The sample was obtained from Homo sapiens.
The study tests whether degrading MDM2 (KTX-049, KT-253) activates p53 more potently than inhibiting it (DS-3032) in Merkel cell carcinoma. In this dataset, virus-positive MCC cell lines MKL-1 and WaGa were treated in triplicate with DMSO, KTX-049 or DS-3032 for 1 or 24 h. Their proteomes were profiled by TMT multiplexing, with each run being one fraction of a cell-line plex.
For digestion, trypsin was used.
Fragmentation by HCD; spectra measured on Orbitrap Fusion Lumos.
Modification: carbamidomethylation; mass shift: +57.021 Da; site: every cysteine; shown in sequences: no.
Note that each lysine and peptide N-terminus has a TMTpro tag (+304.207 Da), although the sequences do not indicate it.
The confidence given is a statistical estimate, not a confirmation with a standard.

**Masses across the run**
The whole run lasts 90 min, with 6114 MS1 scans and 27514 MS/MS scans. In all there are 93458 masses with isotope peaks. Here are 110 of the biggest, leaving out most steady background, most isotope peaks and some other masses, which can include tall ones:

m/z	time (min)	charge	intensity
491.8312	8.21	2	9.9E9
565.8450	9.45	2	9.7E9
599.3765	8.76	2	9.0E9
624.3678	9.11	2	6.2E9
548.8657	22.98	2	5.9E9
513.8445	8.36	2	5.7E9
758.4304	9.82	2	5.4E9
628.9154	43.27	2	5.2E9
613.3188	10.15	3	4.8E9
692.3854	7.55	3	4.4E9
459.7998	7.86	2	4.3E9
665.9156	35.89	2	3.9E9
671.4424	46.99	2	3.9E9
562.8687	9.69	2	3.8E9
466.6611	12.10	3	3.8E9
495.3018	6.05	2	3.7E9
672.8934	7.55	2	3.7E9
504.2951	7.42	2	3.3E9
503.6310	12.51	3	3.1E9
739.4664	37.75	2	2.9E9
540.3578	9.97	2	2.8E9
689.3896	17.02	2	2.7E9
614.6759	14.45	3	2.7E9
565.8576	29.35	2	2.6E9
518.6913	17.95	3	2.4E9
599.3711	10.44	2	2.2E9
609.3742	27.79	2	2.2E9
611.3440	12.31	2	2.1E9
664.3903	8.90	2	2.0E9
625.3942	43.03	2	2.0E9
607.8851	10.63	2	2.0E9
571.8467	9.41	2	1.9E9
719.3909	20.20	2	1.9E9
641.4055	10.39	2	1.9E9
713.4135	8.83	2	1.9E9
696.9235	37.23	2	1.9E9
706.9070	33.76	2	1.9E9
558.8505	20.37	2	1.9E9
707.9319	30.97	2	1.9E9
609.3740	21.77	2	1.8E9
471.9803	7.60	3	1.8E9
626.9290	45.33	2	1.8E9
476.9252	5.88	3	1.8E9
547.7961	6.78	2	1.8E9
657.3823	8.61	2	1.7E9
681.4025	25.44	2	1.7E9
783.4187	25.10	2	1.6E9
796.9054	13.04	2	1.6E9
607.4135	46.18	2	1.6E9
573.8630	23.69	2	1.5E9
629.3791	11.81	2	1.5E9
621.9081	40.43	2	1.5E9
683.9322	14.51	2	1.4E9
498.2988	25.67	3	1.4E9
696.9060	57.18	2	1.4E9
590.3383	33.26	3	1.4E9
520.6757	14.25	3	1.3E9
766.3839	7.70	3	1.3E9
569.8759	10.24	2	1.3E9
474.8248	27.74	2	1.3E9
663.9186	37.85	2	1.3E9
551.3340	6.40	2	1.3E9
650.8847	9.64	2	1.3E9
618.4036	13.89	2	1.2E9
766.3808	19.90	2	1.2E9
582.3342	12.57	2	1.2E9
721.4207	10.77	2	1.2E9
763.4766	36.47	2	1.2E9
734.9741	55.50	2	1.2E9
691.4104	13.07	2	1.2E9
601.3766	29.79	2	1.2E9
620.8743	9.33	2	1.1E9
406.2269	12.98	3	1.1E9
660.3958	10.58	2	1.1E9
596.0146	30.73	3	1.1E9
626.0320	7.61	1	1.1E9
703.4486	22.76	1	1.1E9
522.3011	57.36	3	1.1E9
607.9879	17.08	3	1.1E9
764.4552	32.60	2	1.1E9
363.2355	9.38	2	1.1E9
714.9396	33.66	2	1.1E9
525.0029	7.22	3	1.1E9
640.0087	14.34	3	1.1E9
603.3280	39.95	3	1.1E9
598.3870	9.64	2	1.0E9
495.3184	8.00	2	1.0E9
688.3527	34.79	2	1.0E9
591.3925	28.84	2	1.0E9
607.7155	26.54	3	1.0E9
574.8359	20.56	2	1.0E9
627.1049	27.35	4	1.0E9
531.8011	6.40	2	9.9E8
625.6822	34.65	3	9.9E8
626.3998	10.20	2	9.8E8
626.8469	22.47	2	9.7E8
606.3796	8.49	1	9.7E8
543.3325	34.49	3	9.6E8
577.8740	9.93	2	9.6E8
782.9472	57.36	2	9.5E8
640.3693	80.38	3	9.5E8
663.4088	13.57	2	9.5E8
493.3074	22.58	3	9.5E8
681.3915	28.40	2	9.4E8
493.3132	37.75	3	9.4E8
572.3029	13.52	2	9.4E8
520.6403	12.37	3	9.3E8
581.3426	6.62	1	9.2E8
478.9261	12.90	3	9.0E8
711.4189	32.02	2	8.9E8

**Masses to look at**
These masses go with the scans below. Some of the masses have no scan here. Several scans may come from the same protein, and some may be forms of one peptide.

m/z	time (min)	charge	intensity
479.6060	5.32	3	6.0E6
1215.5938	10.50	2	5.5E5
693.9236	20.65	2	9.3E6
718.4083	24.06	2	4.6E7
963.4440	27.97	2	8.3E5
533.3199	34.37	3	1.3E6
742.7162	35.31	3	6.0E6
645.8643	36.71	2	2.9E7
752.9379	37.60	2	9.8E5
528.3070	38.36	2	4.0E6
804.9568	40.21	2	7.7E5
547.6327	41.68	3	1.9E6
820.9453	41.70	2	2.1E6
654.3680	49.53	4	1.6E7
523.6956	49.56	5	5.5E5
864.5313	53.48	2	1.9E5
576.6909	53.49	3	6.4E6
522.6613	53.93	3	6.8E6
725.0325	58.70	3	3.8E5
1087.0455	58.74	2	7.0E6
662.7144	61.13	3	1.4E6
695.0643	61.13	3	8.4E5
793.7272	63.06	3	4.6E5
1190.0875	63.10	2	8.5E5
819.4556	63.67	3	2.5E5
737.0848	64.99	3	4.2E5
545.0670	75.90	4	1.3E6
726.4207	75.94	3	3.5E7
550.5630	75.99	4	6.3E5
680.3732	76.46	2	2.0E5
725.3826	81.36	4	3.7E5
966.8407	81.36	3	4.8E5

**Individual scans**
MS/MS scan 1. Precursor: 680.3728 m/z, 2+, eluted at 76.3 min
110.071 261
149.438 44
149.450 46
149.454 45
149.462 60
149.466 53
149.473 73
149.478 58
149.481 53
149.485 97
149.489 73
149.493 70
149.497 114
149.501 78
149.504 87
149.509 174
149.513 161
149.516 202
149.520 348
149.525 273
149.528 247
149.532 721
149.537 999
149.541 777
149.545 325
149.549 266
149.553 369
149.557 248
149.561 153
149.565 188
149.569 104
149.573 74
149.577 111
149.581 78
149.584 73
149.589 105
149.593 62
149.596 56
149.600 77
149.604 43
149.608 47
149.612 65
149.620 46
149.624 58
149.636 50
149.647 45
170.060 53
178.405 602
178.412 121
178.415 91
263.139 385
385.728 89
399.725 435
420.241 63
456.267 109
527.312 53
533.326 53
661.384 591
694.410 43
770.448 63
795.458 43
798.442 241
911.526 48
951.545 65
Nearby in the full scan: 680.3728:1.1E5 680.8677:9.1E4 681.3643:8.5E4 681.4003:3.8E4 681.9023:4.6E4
Fragment matches: 263.139 (y2) | 420.241 (b1) | 533.326 (b2) | 661.384 (b3) | 798.442 (b4) | 399.725 (b4²⁺) | 911.526 (b5) | 456.267 (b5²⁺) | 770.448 (a4) | 110.071 (imm. H)
Leading candidate: DLQHIWPF, highly likely
From: (E3-independent) E2 ubiquitin-conjugating enzyme (UBE2O, Q9C0C9)

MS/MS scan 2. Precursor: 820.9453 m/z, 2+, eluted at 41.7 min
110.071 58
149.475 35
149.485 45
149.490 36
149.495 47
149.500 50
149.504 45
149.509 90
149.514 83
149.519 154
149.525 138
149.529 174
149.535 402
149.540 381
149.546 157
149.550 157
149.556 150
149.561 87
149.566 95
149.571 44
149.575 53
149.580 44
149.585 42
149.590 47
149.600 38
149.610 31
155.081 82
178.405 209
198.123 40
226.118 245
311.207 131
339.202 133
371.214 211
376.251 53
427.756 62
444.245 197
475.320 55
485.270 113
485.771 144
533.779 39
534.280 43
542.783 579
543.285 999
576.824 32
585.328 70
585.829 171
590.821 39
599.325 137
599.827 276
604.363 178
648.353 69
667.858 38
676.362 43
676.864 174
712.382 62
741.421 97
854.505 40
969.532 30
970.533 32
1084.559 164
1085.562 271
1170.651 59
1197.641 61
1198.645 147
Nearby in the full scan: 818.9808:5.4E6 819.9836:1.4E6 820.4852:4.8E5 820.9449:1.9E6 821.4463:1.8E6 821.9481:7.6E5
Fragment matches: 444.245 (y5) | 376.251 (b1) | 475.320 (b2) | 604.363 (b3) | 741.421 (b4) | 854.505 (b5) | 969.532 (b6) | 485.270 (b6²⁺) | 1084.559 (b7) | 542.783 (b7²⁺) | 1197.641 (b8) | 599.325 (b8²⁺) | 676.362 (b10²⁺) | 533.779 (b7-H2O²⁺) | 226.118 (internal-PGA) | 339.202 (internal-LPGA) | 110.071 (imm. H) | 534.280 (b7-H2O²⁺ iso1) | 970.533 (b6 iso1)
Leading candidate: AVEHLDDLPGALS, almost certain
From: Hemoglobin subunit alpha (HBA, P01966, Bos taurus) (or a close relative), a common contaminant

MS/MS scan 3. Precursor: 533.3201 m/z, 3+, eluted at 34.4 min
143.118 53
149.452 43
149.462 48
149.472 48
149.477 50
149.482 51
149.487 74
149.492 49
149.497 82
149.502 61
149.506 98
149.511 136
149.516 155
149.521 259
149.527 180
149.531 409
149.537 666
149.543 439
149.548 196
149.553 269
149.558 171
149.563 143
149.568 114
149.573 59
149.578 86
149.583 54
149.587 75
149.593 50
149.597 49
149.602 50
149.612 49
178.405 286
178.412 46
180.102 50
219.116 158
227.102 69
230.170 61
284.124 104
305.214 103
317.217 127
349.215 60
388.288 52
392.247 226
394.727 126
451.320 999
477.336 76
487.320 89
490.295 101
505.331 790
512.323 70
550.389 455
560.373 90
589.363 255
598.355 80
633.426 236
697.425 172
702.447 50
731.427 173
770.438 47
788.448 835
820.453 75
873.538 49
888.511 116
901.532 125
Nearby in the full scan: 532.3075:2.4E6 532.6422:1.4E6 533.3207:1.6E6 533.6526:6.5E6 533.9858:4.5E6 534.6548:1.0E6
Fragment matches: 451.320 (y1) | 550.389 (y2) | 697.425 (y3) | 349.215 (y3²⁺) | 392.247 (b1) | 505.331 (b2) | 731.427 (b4) | 788.448 (b5) | 901.532 (b6) | 633.426 (y3-CH4SO) | 317.217 (y3-CH4SO²⁺) | 487.320 (b2-H2O) | 770.438 (b5-H2O) | 477.336 (a2) | 873.538 (a6) | 284.124 (internal-PEG) | 305.214 (tag ion)
Leading candidate: SLPEGIM(ox)VK, almost certain
From: (E3-independent) E2 ubiquitin-conjugating enzyme (UBE2O, Q9C0C9)

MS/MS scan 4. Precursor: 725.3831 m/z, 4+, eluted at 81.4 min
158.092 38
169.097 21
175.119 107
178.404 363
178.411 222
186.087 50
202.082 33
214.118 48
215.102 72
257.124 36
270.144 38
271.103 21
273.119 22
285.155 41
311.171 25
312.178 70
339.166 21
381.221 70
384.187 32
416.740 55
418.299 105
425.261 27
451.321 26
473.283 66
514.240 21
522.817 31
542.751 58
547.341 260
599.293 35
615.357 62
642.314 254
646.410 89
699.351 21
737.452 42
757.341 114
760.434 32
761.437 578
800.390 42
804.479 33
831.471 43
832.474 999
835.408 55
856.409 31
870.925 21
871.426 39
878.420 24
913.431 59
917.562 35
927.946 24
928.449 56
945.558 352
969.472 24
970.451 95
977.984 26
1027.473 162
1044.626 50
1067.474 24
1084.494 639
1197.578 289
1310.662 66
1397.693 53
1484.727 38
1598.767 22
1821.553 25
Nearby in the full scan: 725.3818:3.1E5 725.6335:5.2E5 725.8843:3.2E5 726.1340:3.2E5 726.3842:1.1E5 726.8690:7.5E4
Fragment matches: 175.119 (y1) | 312.178 (y2) | 425.261 (y3) | 642.314 (y5) | 757.341 (y6) | 856.409 (y7) | 913.431 (y8) | 970.451 (y9) | 1027.473 (y10) | 514.240 (y10²⁺) | 1084.494 (y11) | 542.751 (y11²⁺) | 1197.578 (y12) | 599.293 (y12²⁺) | 1310.662 (y13) | 1397.693 (y14) | 699.351 (y14²⁺) | 1484.727 (y15) | 1598.767 (y16) | 835.408 (y17²⁺) | 870.925 (y18²⁺) | 927.946 (y19²⁺) | 418.299 (b1) | 547.341 (b2) | 646.410 (b3) | 761.437 (b4) | 832.474 (b5) | 945.558 (b6) | 1044.626 (b7) | 158.092 (y1-NH3) | 1067.474 (y11-NH3) | 804.479 (a5) | 917.562 (a6) | 186.087 (internal-NA) | 202.082 (internal-NS) | 214.118 (internal-VN) | 215.102 (internal-VD) | 257.124 (internal-NAA) | 273.119 (internal-ANS) | 285.155 (internal-VNA) | 871.426 (y18²⁺ iso1)
Leading candidate: LEVDAIVNAANSSLLGGGGVDGCIHR, almost certain
From: ADP-ribose glycohydrolase MACROD1 (MACROD1, Q9BQ69)

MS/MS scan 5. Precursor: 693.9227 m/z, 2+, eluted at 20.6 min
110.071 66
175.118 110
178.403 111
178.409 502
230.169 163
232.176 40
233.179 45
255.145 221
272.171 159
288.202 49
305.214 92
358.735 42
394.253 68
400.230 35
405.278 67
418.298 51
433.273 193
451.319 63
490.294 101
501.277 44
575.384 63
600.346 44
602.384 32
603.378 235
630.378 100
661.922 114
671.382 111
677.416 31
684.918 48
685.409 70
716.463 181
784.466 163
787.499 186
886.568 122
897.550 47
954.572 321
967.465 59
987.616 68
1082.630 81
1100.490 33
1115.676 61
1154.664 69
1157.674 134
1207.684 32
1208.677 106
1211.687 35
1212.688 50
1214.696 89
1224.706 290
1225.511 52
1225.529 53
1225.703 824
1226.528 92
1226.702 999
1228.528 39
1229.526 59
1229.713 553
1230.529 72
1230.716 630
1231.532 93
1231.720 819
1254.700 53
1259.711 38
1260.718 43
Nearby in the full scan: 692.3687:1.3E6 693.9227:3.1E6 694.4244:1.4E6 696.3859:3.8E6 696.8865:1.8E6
Fragment matches: 175.118 (y1) | 272.171 (y2) | 400.230 (y3) | 501.277 (y4) | 600.346 (y5) | 671.382 (y6) | 784.466 (y7) | 897.550 (y8) | 954.572 (y9) | 433.273 (b1) | 490.294 (b2) | 603.378 (b3) | 716.463 (b4) | 787.499 (b5) | 886.568 (b6) | 987.616 (b7) | 1115.676 (b8) | 255.145 (y2-NH3) | 405.278 (a1) | 575.384 (a3) | 684.918 (parent-H2O²⁺) | 685.409 (parent-NH3²⁺) | 305.214 (tag ion)
Leading candidate: QGIIAVTQPR, almost certain
From: ATP-dependent RNA helicase DHX33 (DHX33, Q9H6R0)

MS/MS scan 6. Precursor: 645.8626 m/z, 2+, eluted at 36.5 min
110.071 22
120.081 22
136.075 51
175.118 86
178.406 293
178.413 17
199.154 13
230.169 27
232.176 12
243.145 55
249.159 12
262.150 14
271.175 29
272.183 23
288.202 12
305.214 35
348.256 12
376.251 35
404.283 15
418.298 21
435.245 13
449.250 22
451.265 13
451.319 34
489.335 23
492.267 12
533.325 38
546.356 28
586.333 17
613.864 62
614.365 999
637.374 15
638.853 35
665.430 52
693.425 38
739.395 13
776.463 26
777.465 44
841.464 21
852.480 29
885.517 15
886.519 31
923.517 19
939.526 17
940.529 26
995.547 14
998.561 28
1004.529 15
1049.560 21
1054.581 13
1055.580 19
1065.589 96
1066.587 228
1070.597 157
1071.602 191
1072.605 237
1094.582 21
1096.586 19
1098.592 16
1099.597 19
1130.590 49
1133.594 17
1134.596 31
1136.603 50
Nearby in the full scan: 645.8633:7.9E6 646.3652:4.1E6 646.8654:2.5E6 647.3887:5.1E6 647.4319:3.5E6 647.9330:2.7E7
Fragment matches: 175.118 (y1) | 288.202 (y2) | 451.265 (y3) | 376.251 (b1) | 489.335 (b2) | 546.356 (b3) | 693.425 (b4) | 271.175 (y2-NH3) | 776.463 (b5-CH4SO) | 939.526 (b6-CH4SO) | 1098.592 (b7-H2O) | 348.256 (a1) | 665.430 (a4) | 613.864 (parent-CH4SO²⁺) | 120.081 (imm. F) | 136.075 (imm. Y) | 305.214 (tag ion) | 1099.597 (b7-H2O iso1)
Leading candidate: ALGFM(ox)YIR, highly likely
From: Pre-mRNA-splicing factor 38B (PRPF38B, Q5VTL8)

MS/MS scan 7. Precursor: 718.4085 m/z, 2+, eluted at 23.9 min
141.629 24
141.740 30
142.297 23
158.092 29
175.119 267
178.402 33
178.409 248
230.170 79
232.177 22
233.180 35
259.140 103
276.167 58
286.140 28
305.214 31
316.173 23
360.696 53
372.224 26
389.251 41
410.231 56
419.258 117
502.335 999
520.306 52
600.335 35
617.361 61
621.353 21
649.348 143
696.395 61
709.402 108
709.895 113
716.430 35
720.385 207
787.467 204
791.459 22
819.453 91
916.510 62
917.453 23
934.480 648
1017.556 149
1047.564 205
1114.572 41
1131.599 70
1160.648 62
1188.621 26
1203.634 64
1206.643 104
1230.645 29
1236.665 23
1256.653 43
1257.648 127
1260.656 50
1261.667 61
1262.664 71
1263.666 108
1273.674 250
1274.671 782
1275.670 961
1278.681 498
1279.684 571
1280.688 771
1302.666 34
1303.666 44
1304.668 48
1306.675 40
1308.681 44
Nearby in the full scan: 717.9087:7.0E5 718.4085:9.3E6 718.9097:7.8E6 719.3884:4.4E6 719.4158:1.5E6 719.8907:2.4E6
Fragment matches: 175.119 (y1) | 276.167 (y2) | 389.251 (y3) | 502.335 (y4) | 617.361 (y5) | 716.430 (y6) | 787.467 (y7) | 916.510 (y8) | 1017.556 (y9) | 419.258 (b1) | 520.306 (b2) | 649.348 (b3) | 720.385 (b4) | 819.453 (b5) | 934.480 (b6) | 1047.564 (b7) | 1160.648 (b8) | 158.092 (y1-NH3) | 259.140 (y2-NH3) | 372.224 (y3-NH3) | 600.335 (y5-NH3) | 917.453 (b6-NH3) | 621.353 (a3) | 791.459 (a5) | 709.402 (parent-H2O²⁺) | 709.895 (parent-NH3²⁺) | 286.140 (internal-AVD) | 305.214 (tag ion)
Leading candidate: NTEAVDLITR, almost certain
From: Large ribosomal subunit protein bL27m (MRPL27, Q9P0M9)

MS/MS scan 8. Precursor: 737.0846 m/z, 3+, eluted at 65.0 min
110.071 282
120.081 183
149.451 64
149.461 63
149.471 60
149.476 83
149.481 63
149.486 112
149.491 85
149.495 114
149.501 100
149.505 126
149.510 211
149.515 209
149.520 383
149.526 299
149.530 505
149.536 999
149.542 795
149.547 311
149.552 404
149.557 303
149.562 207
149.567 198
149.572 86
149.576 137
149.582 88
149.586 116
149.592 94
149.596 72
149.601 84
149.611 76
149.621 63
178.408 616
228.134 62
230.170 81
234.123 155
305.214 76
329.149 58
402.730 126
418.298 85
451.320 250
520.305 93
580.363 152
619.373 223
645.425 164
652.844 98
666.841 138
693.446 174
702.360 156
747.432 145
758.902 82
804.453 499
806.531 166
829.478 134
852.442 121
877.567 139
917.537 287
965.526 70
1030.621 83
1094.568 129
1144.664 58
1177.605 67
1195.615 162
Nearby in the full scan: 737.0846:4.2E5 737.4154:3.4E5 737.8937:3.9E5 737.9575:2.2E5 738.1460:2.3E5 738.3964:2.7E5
Fragment matches: 451.320 (y1) | 580.363 (y2) | 693.446 (y3) | 806.531 (y4) | 877.567 (y5) | 418.298 (b1) | 852.442 (b4) | 965.526 (b5) | 1094.568 (b6) | 1195.615 (b7) | 666.841 (b8²⁺) | 702.360 (b9²⁺) | 758.902 (b10²⁺) | 1177.605 (b7-H2O) | 110.071 (imm. H) | 305.214 (tag ion)
Leading candidate: IESW(diox)LETHALLEK, highly likely
From: (E3-independent) E2 ubiquitin-conjugating enzyme (UBE2O, Q9C0C9)

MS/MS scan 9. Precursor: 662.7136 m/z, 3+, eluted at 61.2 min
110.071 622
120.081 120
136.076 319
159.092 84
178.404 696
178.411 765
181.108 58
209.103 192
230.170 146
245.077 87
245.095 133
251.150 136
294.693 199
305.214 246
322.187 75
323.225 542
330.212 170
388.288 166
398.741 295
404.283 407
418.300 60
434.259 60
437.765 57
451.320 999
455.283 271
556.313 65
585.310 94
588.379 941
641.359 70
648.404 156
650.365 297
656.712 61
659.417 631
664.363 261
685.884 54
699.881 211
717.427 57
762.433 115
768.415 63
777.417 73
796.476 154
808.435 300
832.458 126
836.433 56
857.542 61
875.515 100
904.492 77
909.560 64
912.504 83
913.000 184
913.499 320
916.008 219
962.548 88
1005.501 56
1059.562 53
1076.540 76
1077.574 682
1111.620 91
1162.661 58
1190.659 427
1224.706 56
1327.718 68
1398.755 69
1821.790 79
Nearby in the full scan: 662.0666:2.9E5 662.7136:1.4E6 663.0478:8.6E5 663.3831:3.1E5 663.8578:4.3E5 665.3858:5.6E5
Fragment matches: 451.320 (y1) | 588.379 (y2) | 294.693 (y2²⁺) | 659.417 (y3) | 330.212 (y3²⁺) | 796.476 (y4) | 398.741 (y4²⁺) | 909.560 (y5) | 455.283 (y5²⁺) | 1111.620 (y7) | 556.313 (y7²⁺) | 1224.706 (y8) | 762.433 (b5) | 875.515 (b6) | 962.548 (b7) | 1077.574 (b8) | 1190.659 (b9) | 1327.718 (b10) | 664.363 (b10²⁺) | 1398.755 (b11) | 699.881 (b11²⁺) | 768.415 (b12²⁺) | 1059.562 (b8-H2O) | 1162.661 (a9) | 656.712 (parent-H2O³⁺) | 181.108 (internal-HA-CO) | 209.103 (internal-HA) | 251.150 (internal-LH) | 322.187 (internal-LHA) | 110.071 (imm. H) | 305.214 (tag ion)
Leading candidate: GALSELSDLHAHK, almost certain
From: Hemoglobin subunit alpha (HBA, P01966, Bos taurus) (or a close relative), a common contaminant

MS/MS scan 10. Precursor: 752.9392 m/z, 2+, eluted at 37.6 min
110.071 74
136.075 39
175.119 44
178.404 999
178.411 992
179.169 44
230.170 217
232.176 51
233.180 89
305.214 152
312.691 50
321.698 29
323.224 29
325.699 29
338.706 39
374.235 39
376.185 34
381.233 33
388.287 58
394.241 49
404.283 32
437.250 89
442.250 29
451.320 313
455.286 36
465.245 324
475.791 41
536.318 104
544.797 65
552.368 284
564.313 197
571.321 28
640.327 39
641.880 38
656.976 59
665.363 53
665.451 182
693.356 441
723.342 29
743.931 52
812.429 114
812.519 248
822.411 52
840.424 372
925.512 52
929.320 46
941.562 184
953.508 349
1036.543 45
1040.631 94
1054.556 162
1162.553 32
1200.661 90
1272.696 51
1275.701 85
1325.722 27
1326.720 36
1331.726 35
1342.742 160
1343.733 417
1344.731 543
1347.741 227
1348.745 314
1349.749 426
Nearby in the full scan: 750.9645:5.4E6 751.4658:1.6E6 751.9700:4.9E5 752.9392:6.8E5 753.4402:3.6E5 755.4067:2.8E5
Fragment matches: 451.320 (y1) | 552.368 (y2) | 665.451 (y3) | 812.519 (y4) | 941.562 (y5) | 1040.631 (y6) | 465.245 (b1) | 564.313 (b2) | 693.356 (b3) | 840.424 (b4) | 953.508 (b5) | 1054.556 (b6) | 822.411 (b4-H2O) | 1036.543 (b6-H2O) | 437.250 (a1) | 536.318 (a2) | 665.363 (a3) | 812.429 (a4) | 925.512 (a5) | 743.931 (parent-H2O²⁺) | 376.185 (internal-VEF) | 305.214 (tag ion)
Leading candidate: CVEFLTK, almost certain
From: BTB/POZ domain-containing protein 1 (BTBD1, Q9H0C5)

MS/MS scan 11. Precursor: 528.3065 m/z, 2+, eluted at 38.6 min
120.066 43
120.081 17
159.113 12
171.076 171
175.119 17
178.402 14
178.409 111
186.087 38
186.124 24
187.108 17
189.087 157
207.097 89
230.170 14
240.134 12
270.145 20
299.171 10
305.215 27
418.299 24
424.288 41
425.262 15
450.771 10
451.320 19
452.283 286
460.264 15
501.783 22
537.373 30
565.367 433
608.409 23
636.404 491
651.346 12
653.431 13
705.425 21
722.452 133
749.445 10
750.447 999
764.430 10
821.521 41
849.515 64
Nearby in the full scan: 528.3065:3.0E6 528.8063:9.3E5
Fragment matches: 120.066 (y1) | 207.097 (y2) | 452.283 (b1) | 565.367 (b2) | 636.404 (b3) | 750.447 (b4) | 849.515 (b5) | 189.087 (y2-H2O) | 424.288 (a1) | 537.373 (a2) | 608.409 (a3) | 722.452 (a4) | 821.521 (a5) | 159.113 (internal-VS-CO) | 186.087 (internal-AN) | 187.108 (internal-VS) | 299.171 (internal-LAN) | 120.081 (imm. F) | 305.215 (tag ion)
Leading candidate: FLANVST, almost certain
From: Hemoglobin subunit alpha (HBA, P01966, Bos taurus) (or a close relative), a common contaminant

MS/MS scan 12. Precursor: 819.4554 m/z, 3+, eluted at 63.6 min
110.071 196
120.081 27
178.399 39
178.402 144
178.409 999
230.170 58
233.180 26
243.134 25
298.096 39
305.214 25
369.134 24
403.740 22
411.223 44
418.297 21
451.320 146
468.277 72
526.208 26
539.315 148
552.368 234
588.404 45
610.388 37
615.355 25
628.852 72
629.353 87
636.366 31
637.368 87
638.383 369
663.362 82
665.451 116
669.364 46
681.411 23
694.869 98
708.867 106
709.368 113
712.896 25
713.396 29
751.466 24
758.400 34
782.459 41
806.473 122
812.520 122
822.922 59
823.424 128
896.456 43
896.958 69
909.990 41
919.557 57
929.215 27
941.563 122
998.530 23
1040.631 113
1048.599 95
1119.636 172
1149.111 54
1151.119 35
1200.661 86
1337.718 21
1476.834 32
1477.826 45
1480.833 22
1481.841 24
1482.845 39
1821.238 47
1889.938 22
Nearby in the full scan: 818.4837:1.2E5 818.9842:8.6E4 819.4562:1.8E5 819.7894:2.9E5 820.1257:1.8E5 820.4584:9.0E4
Against scan 10, this peptide measures about 951.48 Da heavier. Recurring here: that scan's y1, y2, y3, y4, y5 and y6.
Fragment matches: 451.320 (y1) | 552.368 (y2) | 665.451 (y3) | 812.520 (y4) | 941.563 (y5) | 1040.631 (y6) | 1200.661 (y7) | 1337.718 (y8) | 669.364 (y8²⁺) | 909.990 (y13²⁺) | 468.277 (b1) | 539.315 (b2) | 638.383 (b3) | 806.473 (b5) | 919.557 (b6) | 1048.599 (b7) | 1119.636 (b8) | 628.852 (b9²⁺) | 708.867 (b10²⁺) | 758.400 (b11²⁺) | 822.922 (b12²⁺) | 896.456 (b13²⁺) | 610.388 (a3) | 243.134 (internal-LE) | 298.096 (internal-HC) | 369.134 (internal-AHC) | 411.223 (internal-PALE) | 526.208 (internal-HCVE) | 110.071 (imm. H) | 120.081 (imm. F) | 305.214 (tag ion) | 629.353 (b9²⁺ iso1) | 709.368 (b10²⁺ iso1) | 896.958 (b13²⁺ iso1)
Leading candidate: YAVPALEAHCVEFLTK, almost certain
From: BTB/POZ domain-containing protein 1 (BTBD1, Q9H0C5)

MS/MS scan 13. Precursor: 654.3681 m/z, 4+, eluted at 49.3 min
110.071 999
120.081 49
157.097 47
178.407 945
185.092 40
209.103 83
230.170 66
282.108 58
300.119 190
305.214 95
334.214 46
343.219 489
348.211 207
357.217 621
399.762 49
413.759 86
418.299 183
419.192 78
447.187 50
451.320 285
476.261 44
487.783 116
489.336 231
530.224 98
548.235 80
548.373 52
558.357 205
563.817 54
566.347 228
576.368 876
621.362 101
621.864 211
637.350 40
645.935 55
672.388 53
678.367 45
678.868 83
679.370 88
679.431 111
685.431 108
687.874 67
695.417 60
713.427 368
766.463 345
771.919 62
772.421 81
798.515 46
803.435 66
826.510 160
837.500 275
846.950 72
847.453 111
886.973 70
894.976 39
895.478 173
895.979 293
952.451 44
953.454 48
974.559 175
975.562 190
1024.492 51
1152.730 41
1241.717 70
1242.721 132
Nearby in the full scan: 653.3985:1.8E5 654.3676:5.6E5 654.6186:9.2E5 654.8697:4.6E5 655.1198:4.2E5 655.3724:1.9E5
Fragment matches: 451.320 (y1) | 566.347 (y2) | 679.431 (y3) | 766.463 (y4) | 837.500 (y5) | 974.559 (y6) | 487.783 (y6²⁺) | 1241.717 (y9) | 621.362 (y9²⁺) | 894.976 (y14²⁺) | 418.299 (b1) | 489.336 (b2) | 576.368 (b3) | 713.427 (b4) | 357.217 (b4²⁺) | 826.510 (b5) | 413.759 (b5²⁺) | 558.357 (b3-H2O) | 695.417 (b4-H2O) | 348.211 (b4-H2O²⁺) | 678.367 (b10-H2O²⁺) | 548.373 (a3) | 685.431 (a4) | 798.515 (a5) | 157.097 (internal-PS-CO) | 185.092 (internal-PS) | 209.103 (internal-HA) | 282.108 (internal-PSD-H2O) | 300.119 (internal-PSD) | 447.187 (internal-PSDF) | 476.261 (internal-PAVHA) | 548.235 (internal-PSDFT) | 110.071 (imm. H) | 120.081 (imm. F) | 305.214 (tag ion) | 975.562 (y6 iso1)
Leading candidate: LASHLPSDFTPAVHASLDK, almost certain
From: Hemoglobin subunit alpha (HBA, P01966, Bos taurus) (or a close relative), a common contaminant

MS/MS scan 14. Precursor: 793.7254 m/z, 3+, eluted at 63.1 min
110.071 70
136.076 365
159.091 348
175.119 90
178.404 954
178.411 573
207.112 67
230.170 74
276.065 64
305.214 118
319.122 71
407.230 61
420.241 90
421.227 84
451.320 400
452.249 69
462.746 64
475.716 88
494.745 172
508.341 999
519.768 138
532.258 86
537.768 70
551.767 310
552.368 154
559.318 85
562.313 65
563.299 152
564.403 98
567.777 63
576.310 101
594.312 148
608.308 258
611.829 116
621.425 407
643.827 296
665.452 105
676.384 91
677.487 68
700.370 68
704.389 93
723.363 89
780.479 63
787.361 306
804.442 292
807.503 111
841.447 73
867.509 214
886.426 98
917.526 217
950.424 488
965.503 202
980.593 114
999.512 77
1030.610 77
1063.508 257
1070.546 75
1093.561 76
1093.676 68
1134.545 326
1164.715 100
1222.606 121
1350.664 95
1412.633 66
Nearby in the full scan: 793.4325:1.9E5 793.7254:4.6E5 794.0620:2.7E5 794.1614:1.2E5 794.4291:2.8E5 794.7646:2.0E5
Fragment matches: 451.320 (y1) | 508.341 (y2) | 621.425 (y3) | 807.503 (y4) | 452.249 (b1) | 787.361 (b4) | 950.424 (b5) | 1063.508 (b6) | 1134.545 (b7) | 1412.633 (b9) | 723.363 (b4-CH4SO) | 886.426 (b5-CH4SO) | 999.512 (b6-CH4SO) | 1070.546 (b7-CH4SO) | 136.076 (imm. Y) | 159.091 (imm. W) | 305.214 (tag ion)
Leading candidate: M(ox)YGDYIAYDCWLGK, almost certain
From: (E3-independent) E2 ubiquitin-conjugating enzyme (UBE2O, Q9C0C9)

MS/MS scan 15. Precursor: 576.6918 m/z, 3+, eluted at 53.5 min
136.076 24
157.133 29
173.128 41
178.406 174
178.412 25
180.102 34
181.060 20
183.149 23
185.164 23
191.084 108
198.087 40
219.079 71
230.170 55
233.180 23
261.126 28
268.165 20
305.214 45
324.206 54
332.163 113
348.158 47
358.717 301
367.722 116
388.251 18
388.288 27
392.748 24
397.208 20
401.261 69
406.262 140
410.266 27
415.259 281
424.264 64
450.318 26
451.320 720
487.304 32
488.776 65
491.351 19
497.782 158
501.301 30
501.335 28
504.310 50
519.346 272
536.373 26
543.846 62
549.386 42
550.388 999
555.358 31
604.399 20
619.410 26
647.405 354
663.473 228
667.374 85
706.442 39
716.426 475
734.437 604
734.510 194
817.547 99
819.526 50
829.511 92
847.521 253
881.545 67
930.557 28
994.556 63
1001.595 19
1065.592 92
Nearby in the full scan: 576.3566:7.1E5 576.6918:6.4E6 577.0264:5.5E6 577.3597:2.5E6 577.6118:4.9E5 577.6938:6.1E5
Fragment matches: 451.320 (y1) | 550.388 (y2) | 663.473 (y3) | 734.510 (y4) | 881.545 (y5) | 406.262 (b1) | 519.346 (b2) | 647.405 (b3) | 734.437 (b4) | 847.521 (b5) | 994.556 (b6) | 1065.592 (b7) | 817.547 (y5-CH4SO) | 501.335 (b2-H2O) | 716.426 (b4-H2O) | 829.511 (b5-H2O) | 930.557 (b6-CH4SO) | 1001.595 (b7-CH4SO) | 491.351 (a2) | 619.410 (a3) | 706.442 (a4) | 819.526 (a5) | 555.358 (parent-CH4SO³⁺) | 191.084 (internal-M(ox)A-CO) | 219.079 (internal-M(ox)A) | 261.126 (internal-IM(ox)) | 332.163 (internal-IM(ox)A) | 348.158 (internal-SIM(ox)) | 305.214 (tag ion)
Leading candidate: TIQSIM(ox)AIVK, almost certain
From: Guanine nucleotide-binding protein G(i) subunit alpha-2 (GNAI2, P04899)

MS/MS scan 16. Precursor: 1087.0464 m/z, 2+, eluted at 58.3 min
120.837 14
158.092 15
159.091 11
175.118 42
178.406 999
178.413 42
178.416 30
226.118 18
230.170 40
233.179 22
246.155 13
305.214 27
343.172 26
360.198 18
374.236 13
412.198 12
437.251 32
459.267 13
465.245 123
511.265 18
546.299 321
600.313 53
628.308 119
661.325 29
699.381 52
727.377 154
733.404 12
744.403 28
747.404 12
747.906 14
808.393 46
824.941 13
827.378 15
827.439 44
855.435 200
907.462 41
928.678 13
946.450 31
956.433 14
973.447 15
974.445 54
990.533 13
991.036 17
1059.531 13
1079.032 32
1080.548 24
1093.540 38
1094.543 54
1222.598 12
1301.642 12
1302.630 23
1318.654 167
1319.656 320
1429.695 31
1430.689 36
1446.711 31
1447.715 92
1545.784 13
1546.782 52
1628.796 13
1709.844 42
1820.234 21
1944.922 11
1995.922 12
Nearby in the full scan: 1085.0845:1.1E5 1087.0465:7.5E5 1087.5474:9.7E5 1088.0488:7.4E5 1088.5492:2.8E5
Fragment matches: 175.118 (y1) | 246.155 (y2) | 360.198 (y3) | 459.267 (y4) | 546.299 (y5) | 661.325 (y6) | 808.393 (y7) | 907.462 (y8) | 1093.540 (y9) | 1318.654 (y11) | 1446.711 (y12) | 1545.784 (y13) | 465.245 (b1) | 628.308 (b2) | 727.377 (b3) | 855.435 (b4) | 1080.548 (b6) | 158.092 (y1-NH3) | 343.172 (y3-NH3) | 1429.695 (y12-NH3) | 437.251 (a1) | 600.313 (a2) | 699.381 (a3) | 827.439 (a4) | 226.118 (internal-QP) | 412.198 (internal-PQW) | 511.265 (internal-PQWV) | 159.091 (imm. W) | 305.214 (tag ion) | 1430.689 (y12-NH3 iso1)
Leading candidate: CYVQPQWVFDSVNAR, almost certain
From: Pescadillo homolog (PES1, O00541)

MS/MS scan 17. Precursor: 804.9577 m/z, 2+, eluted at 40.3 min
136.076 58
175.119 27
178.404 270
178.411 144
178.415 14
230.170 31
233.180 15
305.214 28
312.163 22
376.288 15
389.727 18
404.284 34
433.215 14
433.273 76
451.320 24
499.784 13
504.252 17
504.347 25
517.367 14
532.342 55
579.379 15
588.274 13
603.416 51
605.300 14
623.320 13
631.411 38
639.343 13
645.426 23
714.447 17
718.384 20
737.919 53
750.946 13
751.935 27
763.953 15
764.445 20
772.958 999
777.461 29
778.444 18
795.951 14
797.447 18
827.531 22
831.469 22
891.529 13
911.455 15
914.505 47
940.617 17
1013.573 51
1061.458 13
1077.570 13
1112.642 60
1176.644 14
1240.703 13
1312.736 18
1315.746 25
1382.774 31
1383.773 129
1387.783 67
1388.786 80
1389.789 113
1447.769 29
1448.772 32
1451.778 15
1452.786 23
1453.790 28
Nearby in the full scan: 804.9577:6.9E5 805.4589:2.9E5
Fragment matches: 175.119 (y1) | 433.215 (y5) | 504.252 (y6) | 605.300 (y7) | 718.384 (y8) | 831.469 (y9) | 1077.570 (y11) | 1176.644 (y12) | 433.273 (b1) | 532.342 (b2) | 631.411 (b3) | 778.444 (b4) | 891.529 (b5) | 588.274 (y7-NH3) | 914.505 (y10-CH4SO) | 1013.573 (y11-CH4SO) | 1112.642 (y12-CH4SO) | 714.447 (b4-CH4SO) | 827.531 (b5-CH4SO) | 940.617 (b6-CH4SO) | 504.347 (a2) | 603.416 (a3) | 772.958 (parent-CH4SO²⁺) | 795.951 (parent-H2O²⁺) | 305.214 (tag ion)
Leading candidate: QVVM(ox)LLTAGSGGR, highly likely
From: ATP-dependent RNA helicase DHX33 (DHX33, Q9H6R0)

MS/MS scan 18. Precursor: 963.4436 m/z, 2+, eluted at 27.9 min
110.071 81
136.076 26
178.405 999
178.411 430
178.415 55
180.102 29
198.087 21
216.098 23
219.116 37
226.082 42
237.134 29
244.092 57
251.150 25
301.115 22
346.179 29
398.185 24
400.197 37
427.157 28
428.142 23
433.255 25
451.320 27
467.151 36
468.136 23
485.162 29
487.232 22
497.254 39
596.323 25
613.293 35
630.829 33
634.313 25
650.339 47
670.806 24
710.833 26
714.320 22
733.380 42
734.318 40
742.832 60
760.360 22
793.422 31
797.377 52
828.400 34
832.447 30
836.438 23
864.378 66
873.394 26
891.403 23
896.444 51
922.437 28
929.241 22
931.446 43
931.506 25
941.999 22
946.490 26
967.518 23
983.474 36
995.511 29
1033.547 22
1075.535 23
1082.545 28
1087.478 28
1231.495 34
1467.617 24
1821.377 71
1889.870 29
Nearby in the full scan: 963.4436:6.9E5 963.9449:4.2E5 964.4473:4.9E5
Fragment matches: nothing assigned
Leading candidate: none found

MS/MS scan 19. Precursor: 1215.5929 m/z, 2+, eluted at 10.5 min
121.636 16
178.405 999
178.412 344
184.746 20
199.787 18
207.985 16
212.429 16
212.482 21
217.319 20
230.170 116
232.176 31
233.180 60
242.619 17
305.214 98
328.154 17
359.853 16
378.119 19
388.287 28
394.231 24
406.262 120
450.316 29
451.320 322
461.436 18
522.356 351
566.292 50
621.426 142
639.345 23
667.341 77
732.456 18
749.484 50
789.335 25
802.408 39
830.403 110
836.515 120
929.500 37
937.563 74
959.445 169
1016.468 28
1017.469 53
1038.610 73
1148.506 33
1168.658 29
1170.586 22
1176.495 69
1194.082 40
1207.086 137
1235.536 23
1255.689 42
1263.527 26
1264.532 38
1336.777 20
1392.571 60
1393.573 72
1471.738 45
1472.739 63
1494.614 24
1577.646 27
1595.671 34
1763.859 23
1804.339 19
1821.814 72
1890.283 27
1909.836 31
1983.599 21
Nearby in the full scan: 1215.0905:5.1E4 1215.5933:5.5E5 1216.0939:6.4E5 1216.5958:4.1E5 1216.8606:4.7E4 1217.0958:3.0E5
Fragment matches: 451.320 (y1) | 522.356 (y2) | 621.426 (y3) | 749.484 (y4) | 836.515 (y5) | 937.563 (y6) | 1038.610 (y7) | 1471.738 (y11) | 406.262 (b1) | 566.292 (b2) | 667.341 (b3) | 830.403 (b4) | 959.445 (b5) | 1016.468 (b6) | 1176.495 (b7) | 1263.527 (b8) | 1392.571 (b9) | 732.456 (y4-NH3) | 639.345 (a3) | 802.408 (a4) | 1148.506 (a7) | 1235.536 (a8) | 1207.086 (parent-NH3²⁺) | 305.214 (tag ion) | 1264.532 (b8 iso1) | 1393.573 (b9 iso1) | 1472.739 (y11 iso1)
Leading candidate: TCTYEGCSETTSQVAK, almost certain
From: Regulatory factor X-associated protein (RFXAP, O00287)

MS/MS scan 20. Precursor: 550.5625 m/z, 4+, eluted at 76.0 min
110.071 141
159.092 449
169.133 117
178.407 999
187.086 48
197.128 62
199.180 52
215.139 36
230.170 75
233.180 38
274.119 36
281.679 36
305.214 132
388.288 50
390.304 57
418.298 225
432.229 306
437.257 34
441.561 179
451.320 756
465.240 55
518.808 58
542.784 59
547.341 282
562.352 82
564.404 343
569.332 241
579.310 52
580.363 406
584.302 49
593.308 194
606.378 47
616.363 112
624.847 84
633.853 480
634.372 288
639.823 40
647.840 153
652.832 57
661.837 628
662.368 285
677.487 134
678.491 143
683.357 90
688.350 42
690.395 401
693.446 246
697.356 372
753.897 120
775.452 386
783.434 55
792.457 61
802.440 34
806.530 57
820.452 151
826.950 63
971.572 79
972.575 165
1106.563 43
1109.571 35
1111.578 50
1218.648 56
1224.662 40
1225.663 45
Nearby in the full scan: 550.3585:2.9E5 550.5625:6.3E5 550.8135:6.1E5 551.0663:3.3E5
Fragment matches: nothing assigned
Leading candidate: no reliable match

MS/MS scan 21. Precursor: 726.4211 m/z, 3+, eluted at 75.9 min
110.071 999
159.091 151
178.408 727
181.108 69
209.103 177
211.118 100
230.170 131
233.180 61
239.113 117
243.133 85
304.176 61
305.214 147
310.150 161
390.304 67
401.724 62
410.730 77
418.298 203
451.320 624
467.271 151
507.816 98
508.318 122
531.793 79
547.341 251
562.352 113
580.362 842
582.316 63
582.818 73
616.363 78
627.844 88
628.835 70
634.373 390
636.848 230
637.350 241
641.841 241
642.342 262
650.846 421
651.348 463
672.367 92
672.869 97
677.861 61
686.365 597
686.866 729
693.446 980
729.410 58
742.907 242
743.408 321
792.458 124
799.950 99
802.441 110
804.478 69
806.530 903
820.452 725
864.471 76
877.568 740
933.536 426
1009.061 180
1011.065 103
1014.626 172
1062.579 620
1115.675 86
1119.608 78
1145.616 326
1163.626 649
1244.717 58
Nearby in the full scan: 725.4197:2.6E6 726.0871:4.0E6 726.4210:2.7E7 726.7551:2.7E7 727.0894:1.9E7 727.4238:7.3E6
Relative to scan 8, this peptide measures about 31.99 Da lighter. The peaks in common include scan 8's b1, y1, y2, y3, y4 and y5. Shifted by that mass, divided by the ion's charge: that scan's b4 to 820.452, b5 to 933.536, b6 to 1062.579, b7 to 1163.626, b8²⁺ to 650.846.
Fragment matches: 451.320 (y1) | 580.362 (y2) | 693.446 (y3) | 806.530 (y4) | 877.568 (y5) | 1014.626 (y6) | 507.816 (y6²⁺) | 1115.675 (y7) | 1244.717 (y8) | 418.298 (b1) | 547.341 (b2) | 634.373 (b3) | 820.452 (b4) | 933.536 (b5) | 1062.579 (b6) | 1163.626 (b7) | 650.846 (b8²⁺) | 686.365 (b9²⁺) | 742.907 (b10²⁺) | 562.352 (y2-H2O) | 616.363 (b3-H2O) | 802.441 (b4-H2O) | 1145.616 (b7-H2O) | 641.841 (b8-H2O²⁺) | 390.304 (a1) | 792.458 (a4) | 181.108 (internal-HA-CO) | 209.103 (internal-HA) | 211.118 (internal-TH-CO) | 239.113 (internal-TH) | 243.133 (internal-LE) | 310.150 (internal-THA) | 110.071 (imm. H) | 159.091 (imm. W) | 305.214 (tag ion) | 508.318 (y6²⁺ iso1) | 642.342 (b8-H2O²⁺ iso1) | 651.348 (b8²⁺ iso1) | 686.866 (b9²⁺ iso1) | 743.408 (b10²⁺ iso1)
Leading candidate: IESWLETHALLEK, almost certain
From: (E3-independent) E2 ubiquitin-conjugating enzyme (UBE2O, Q9C0C9)

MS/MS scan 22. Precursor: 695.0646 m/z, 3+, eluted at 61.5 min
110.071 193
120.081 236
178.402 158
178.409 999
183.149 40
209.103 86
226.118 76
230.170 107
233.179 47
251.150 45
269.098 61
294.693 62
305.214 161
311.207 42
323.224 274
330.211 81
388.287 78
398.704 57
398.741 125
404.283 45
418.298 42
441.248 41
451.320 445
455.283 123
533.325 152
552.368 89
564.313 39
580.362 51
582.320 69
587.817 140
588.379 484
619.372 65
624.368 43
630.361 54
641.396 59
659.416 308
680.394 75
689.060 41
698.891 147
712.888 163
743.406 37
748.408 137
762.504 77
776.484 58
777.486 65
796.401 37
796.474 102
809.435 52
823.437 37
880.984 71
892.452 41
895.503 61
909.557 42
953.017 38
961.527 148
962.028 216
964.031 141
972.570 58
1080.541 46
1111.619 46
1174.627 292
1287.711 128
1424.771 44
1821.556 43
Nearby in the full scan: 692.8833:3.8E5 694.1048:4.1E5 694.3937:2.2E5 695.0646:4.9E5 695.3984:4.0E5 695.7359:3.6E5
Compared with scan 9, the neutral mass is about 97.05 Da heavier. The two peak together, so the shorter may have broken off the longer in the ion source. The peaks in common include that scan's y2²⁺, y3, y3²⁺, y4, y4²⁺, y5, y5²⁺ and y7. Moved by the same mass, divided by the ion's charge: scan 9's b6 to 972.570 (b7 here), b8 to 1174.627 (b9 here), b9 to 1287.711 (b10 here), b10 to 1424.771 (b11 here), b10²⁺ to 712.888 (b11²⁺ here).
Fragment matches: 451.320 (y1) | 588.379 (y2) | 294.693 (y2²⁺) | 659.416 (y3) | 330.211 (y3²⁺) | 796.474 (y4) | 398.741 (y4²⁺) | 909.557 (y5) | 455.283 (y5²⁺) | 1111.619 (y7) | 972.570 (b7) | 1174.627 (b9) | 1287.711 (b10) | 1424.771 (b11) | 712.888 (b11²⁺) | 748.408 (b12²⁺) | 689.060 (parent-H2O³⁺) | 110.071 (imm. H) | 305.214 (tag ion)
Leading candidate: PGALSELSDLHAHK, highly likely
From: Hemoglobin subunit alpha (HBA, P01966, Bos taurus) (or a close relative), a common contaminant

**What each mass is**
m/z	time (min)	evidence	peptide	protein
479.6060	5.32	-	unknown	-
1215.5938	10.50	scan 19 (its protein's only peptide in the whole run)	TCTYEGCSETTSQVAK	RFXAP (rests on one peptide)
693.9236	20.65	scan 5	QGIIAVTQPR	DHX33
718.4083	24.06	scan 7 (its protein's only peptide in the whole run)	NTEAVDLITR	MRPL27 (rests on one peptide)
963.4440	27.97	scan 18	unknown	-
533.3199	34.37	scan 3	SLPEGIM(ox)VK	UBE2O
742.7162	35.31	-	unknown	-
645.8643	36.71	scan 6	ALGFM(ox)YIR	PRPF38B
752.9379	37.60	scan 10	CVEFLTK	BTBD1
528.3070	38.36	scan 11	FLANVST	HBA of Bos taurus (or a close relative), a contaminant
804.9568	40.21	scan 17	QVVM(ox)LLTAGSGGR	DHX33
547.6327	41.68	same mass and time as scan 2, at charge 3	AVEHLDDLPGALS	HBA of Bos taurus (or a close relative), a contaminant
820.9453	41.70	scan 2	AVEHLDDLPGALS	HBA of Bos taurus (or a close relative), a contaminant
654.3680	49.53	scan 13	LASHLPSDFTPAVHASLDK	HBA of Bos taurus (or a close relative), a contaminant
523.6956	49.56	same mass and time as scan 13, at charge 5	LASHLPSDFTPAVHASLDK	HBA of Bos taurus (or a close relative), a contaminant
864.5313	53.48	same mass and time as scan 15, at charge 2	TIQSIM(ox)AIVK	GNAI2
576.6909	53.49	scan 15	TIQSIM(ox)AIVK	GNAI2
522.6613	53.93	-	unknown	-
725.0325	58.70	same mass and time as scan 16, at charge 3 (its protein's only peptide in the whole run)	CYVQPQWVFDSVNAR	PES1 (rests on one peptide)
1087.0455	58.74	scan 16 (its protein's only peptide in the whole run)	CYVQPQWVFDSVNAR	PES1 (rests on one peptide)
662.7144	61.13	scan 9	GALSELSDLHAHK	HBA of Bos taurus (or a close relative), a contaminant
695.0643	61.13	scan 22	PGALSELSDLHAHK	HBA of Bos taurus (or a close relative), a contaminant
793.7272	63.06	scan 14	M(ox)YGDYIAYDCWLGK	UBE2O
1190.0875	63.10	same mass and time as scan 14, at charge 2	M(ox)YGDYIAYDCWLGK	UBE2O
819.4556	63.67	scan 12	YAVPALEAHCVEFLTK	BTBD1
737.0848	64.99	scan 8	IESW(diox)LETHALLEK	UBE2O
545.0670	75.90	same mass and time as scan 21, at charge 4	IESWLETHALLEK	UBE2O
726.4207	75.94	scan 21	IESWLETHALLEK	UBE2O
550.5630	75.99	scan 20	unknown	-
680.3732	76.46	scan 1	DLQHIWPF	UBE2O
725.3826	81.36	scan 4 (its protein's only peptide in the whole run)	LEVDAIVNAANSSLLGGGGVDGCIHR	MACROD1 (rests on one peptide)
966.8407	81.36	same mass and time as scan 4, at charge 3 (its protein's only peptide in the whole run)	LEVDAIVNAANSSLLGGGGVDGCIHR	MACROD1 (rests on one peptide)

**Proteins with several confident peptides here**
- Scans 1, 3, 8, 14 and 21: 4 peptides of (E3-independent) E2 ubiquitin-conjugating enzyme (UBE2O, Q9C0C9). These scans cover residues 191-212, 968-976 and 1142-1154 of its 1292 residues.
- Scans 2, 9, 11, 13 and 22: 5 peptides of Hemoglobin subunit alpha (HBA, P01966, Bos taurus), a common contaminant. These scans cover residues 70-91 and 110-135 of its 142 residues.
- Scans 5 and 17: 2 peptides of ATP-dependent RNA helicase DHX33 (DHX33, Q9H6R0). These scans cover residues 31-43 and 119-128 of its 707 residues.
- Scans 10 and 12: 2 peptides of BTB/POZ domain-containing protein 1 (BTBD1, Q9H0C5). These scans cover residues 158-173 of its 482 residues.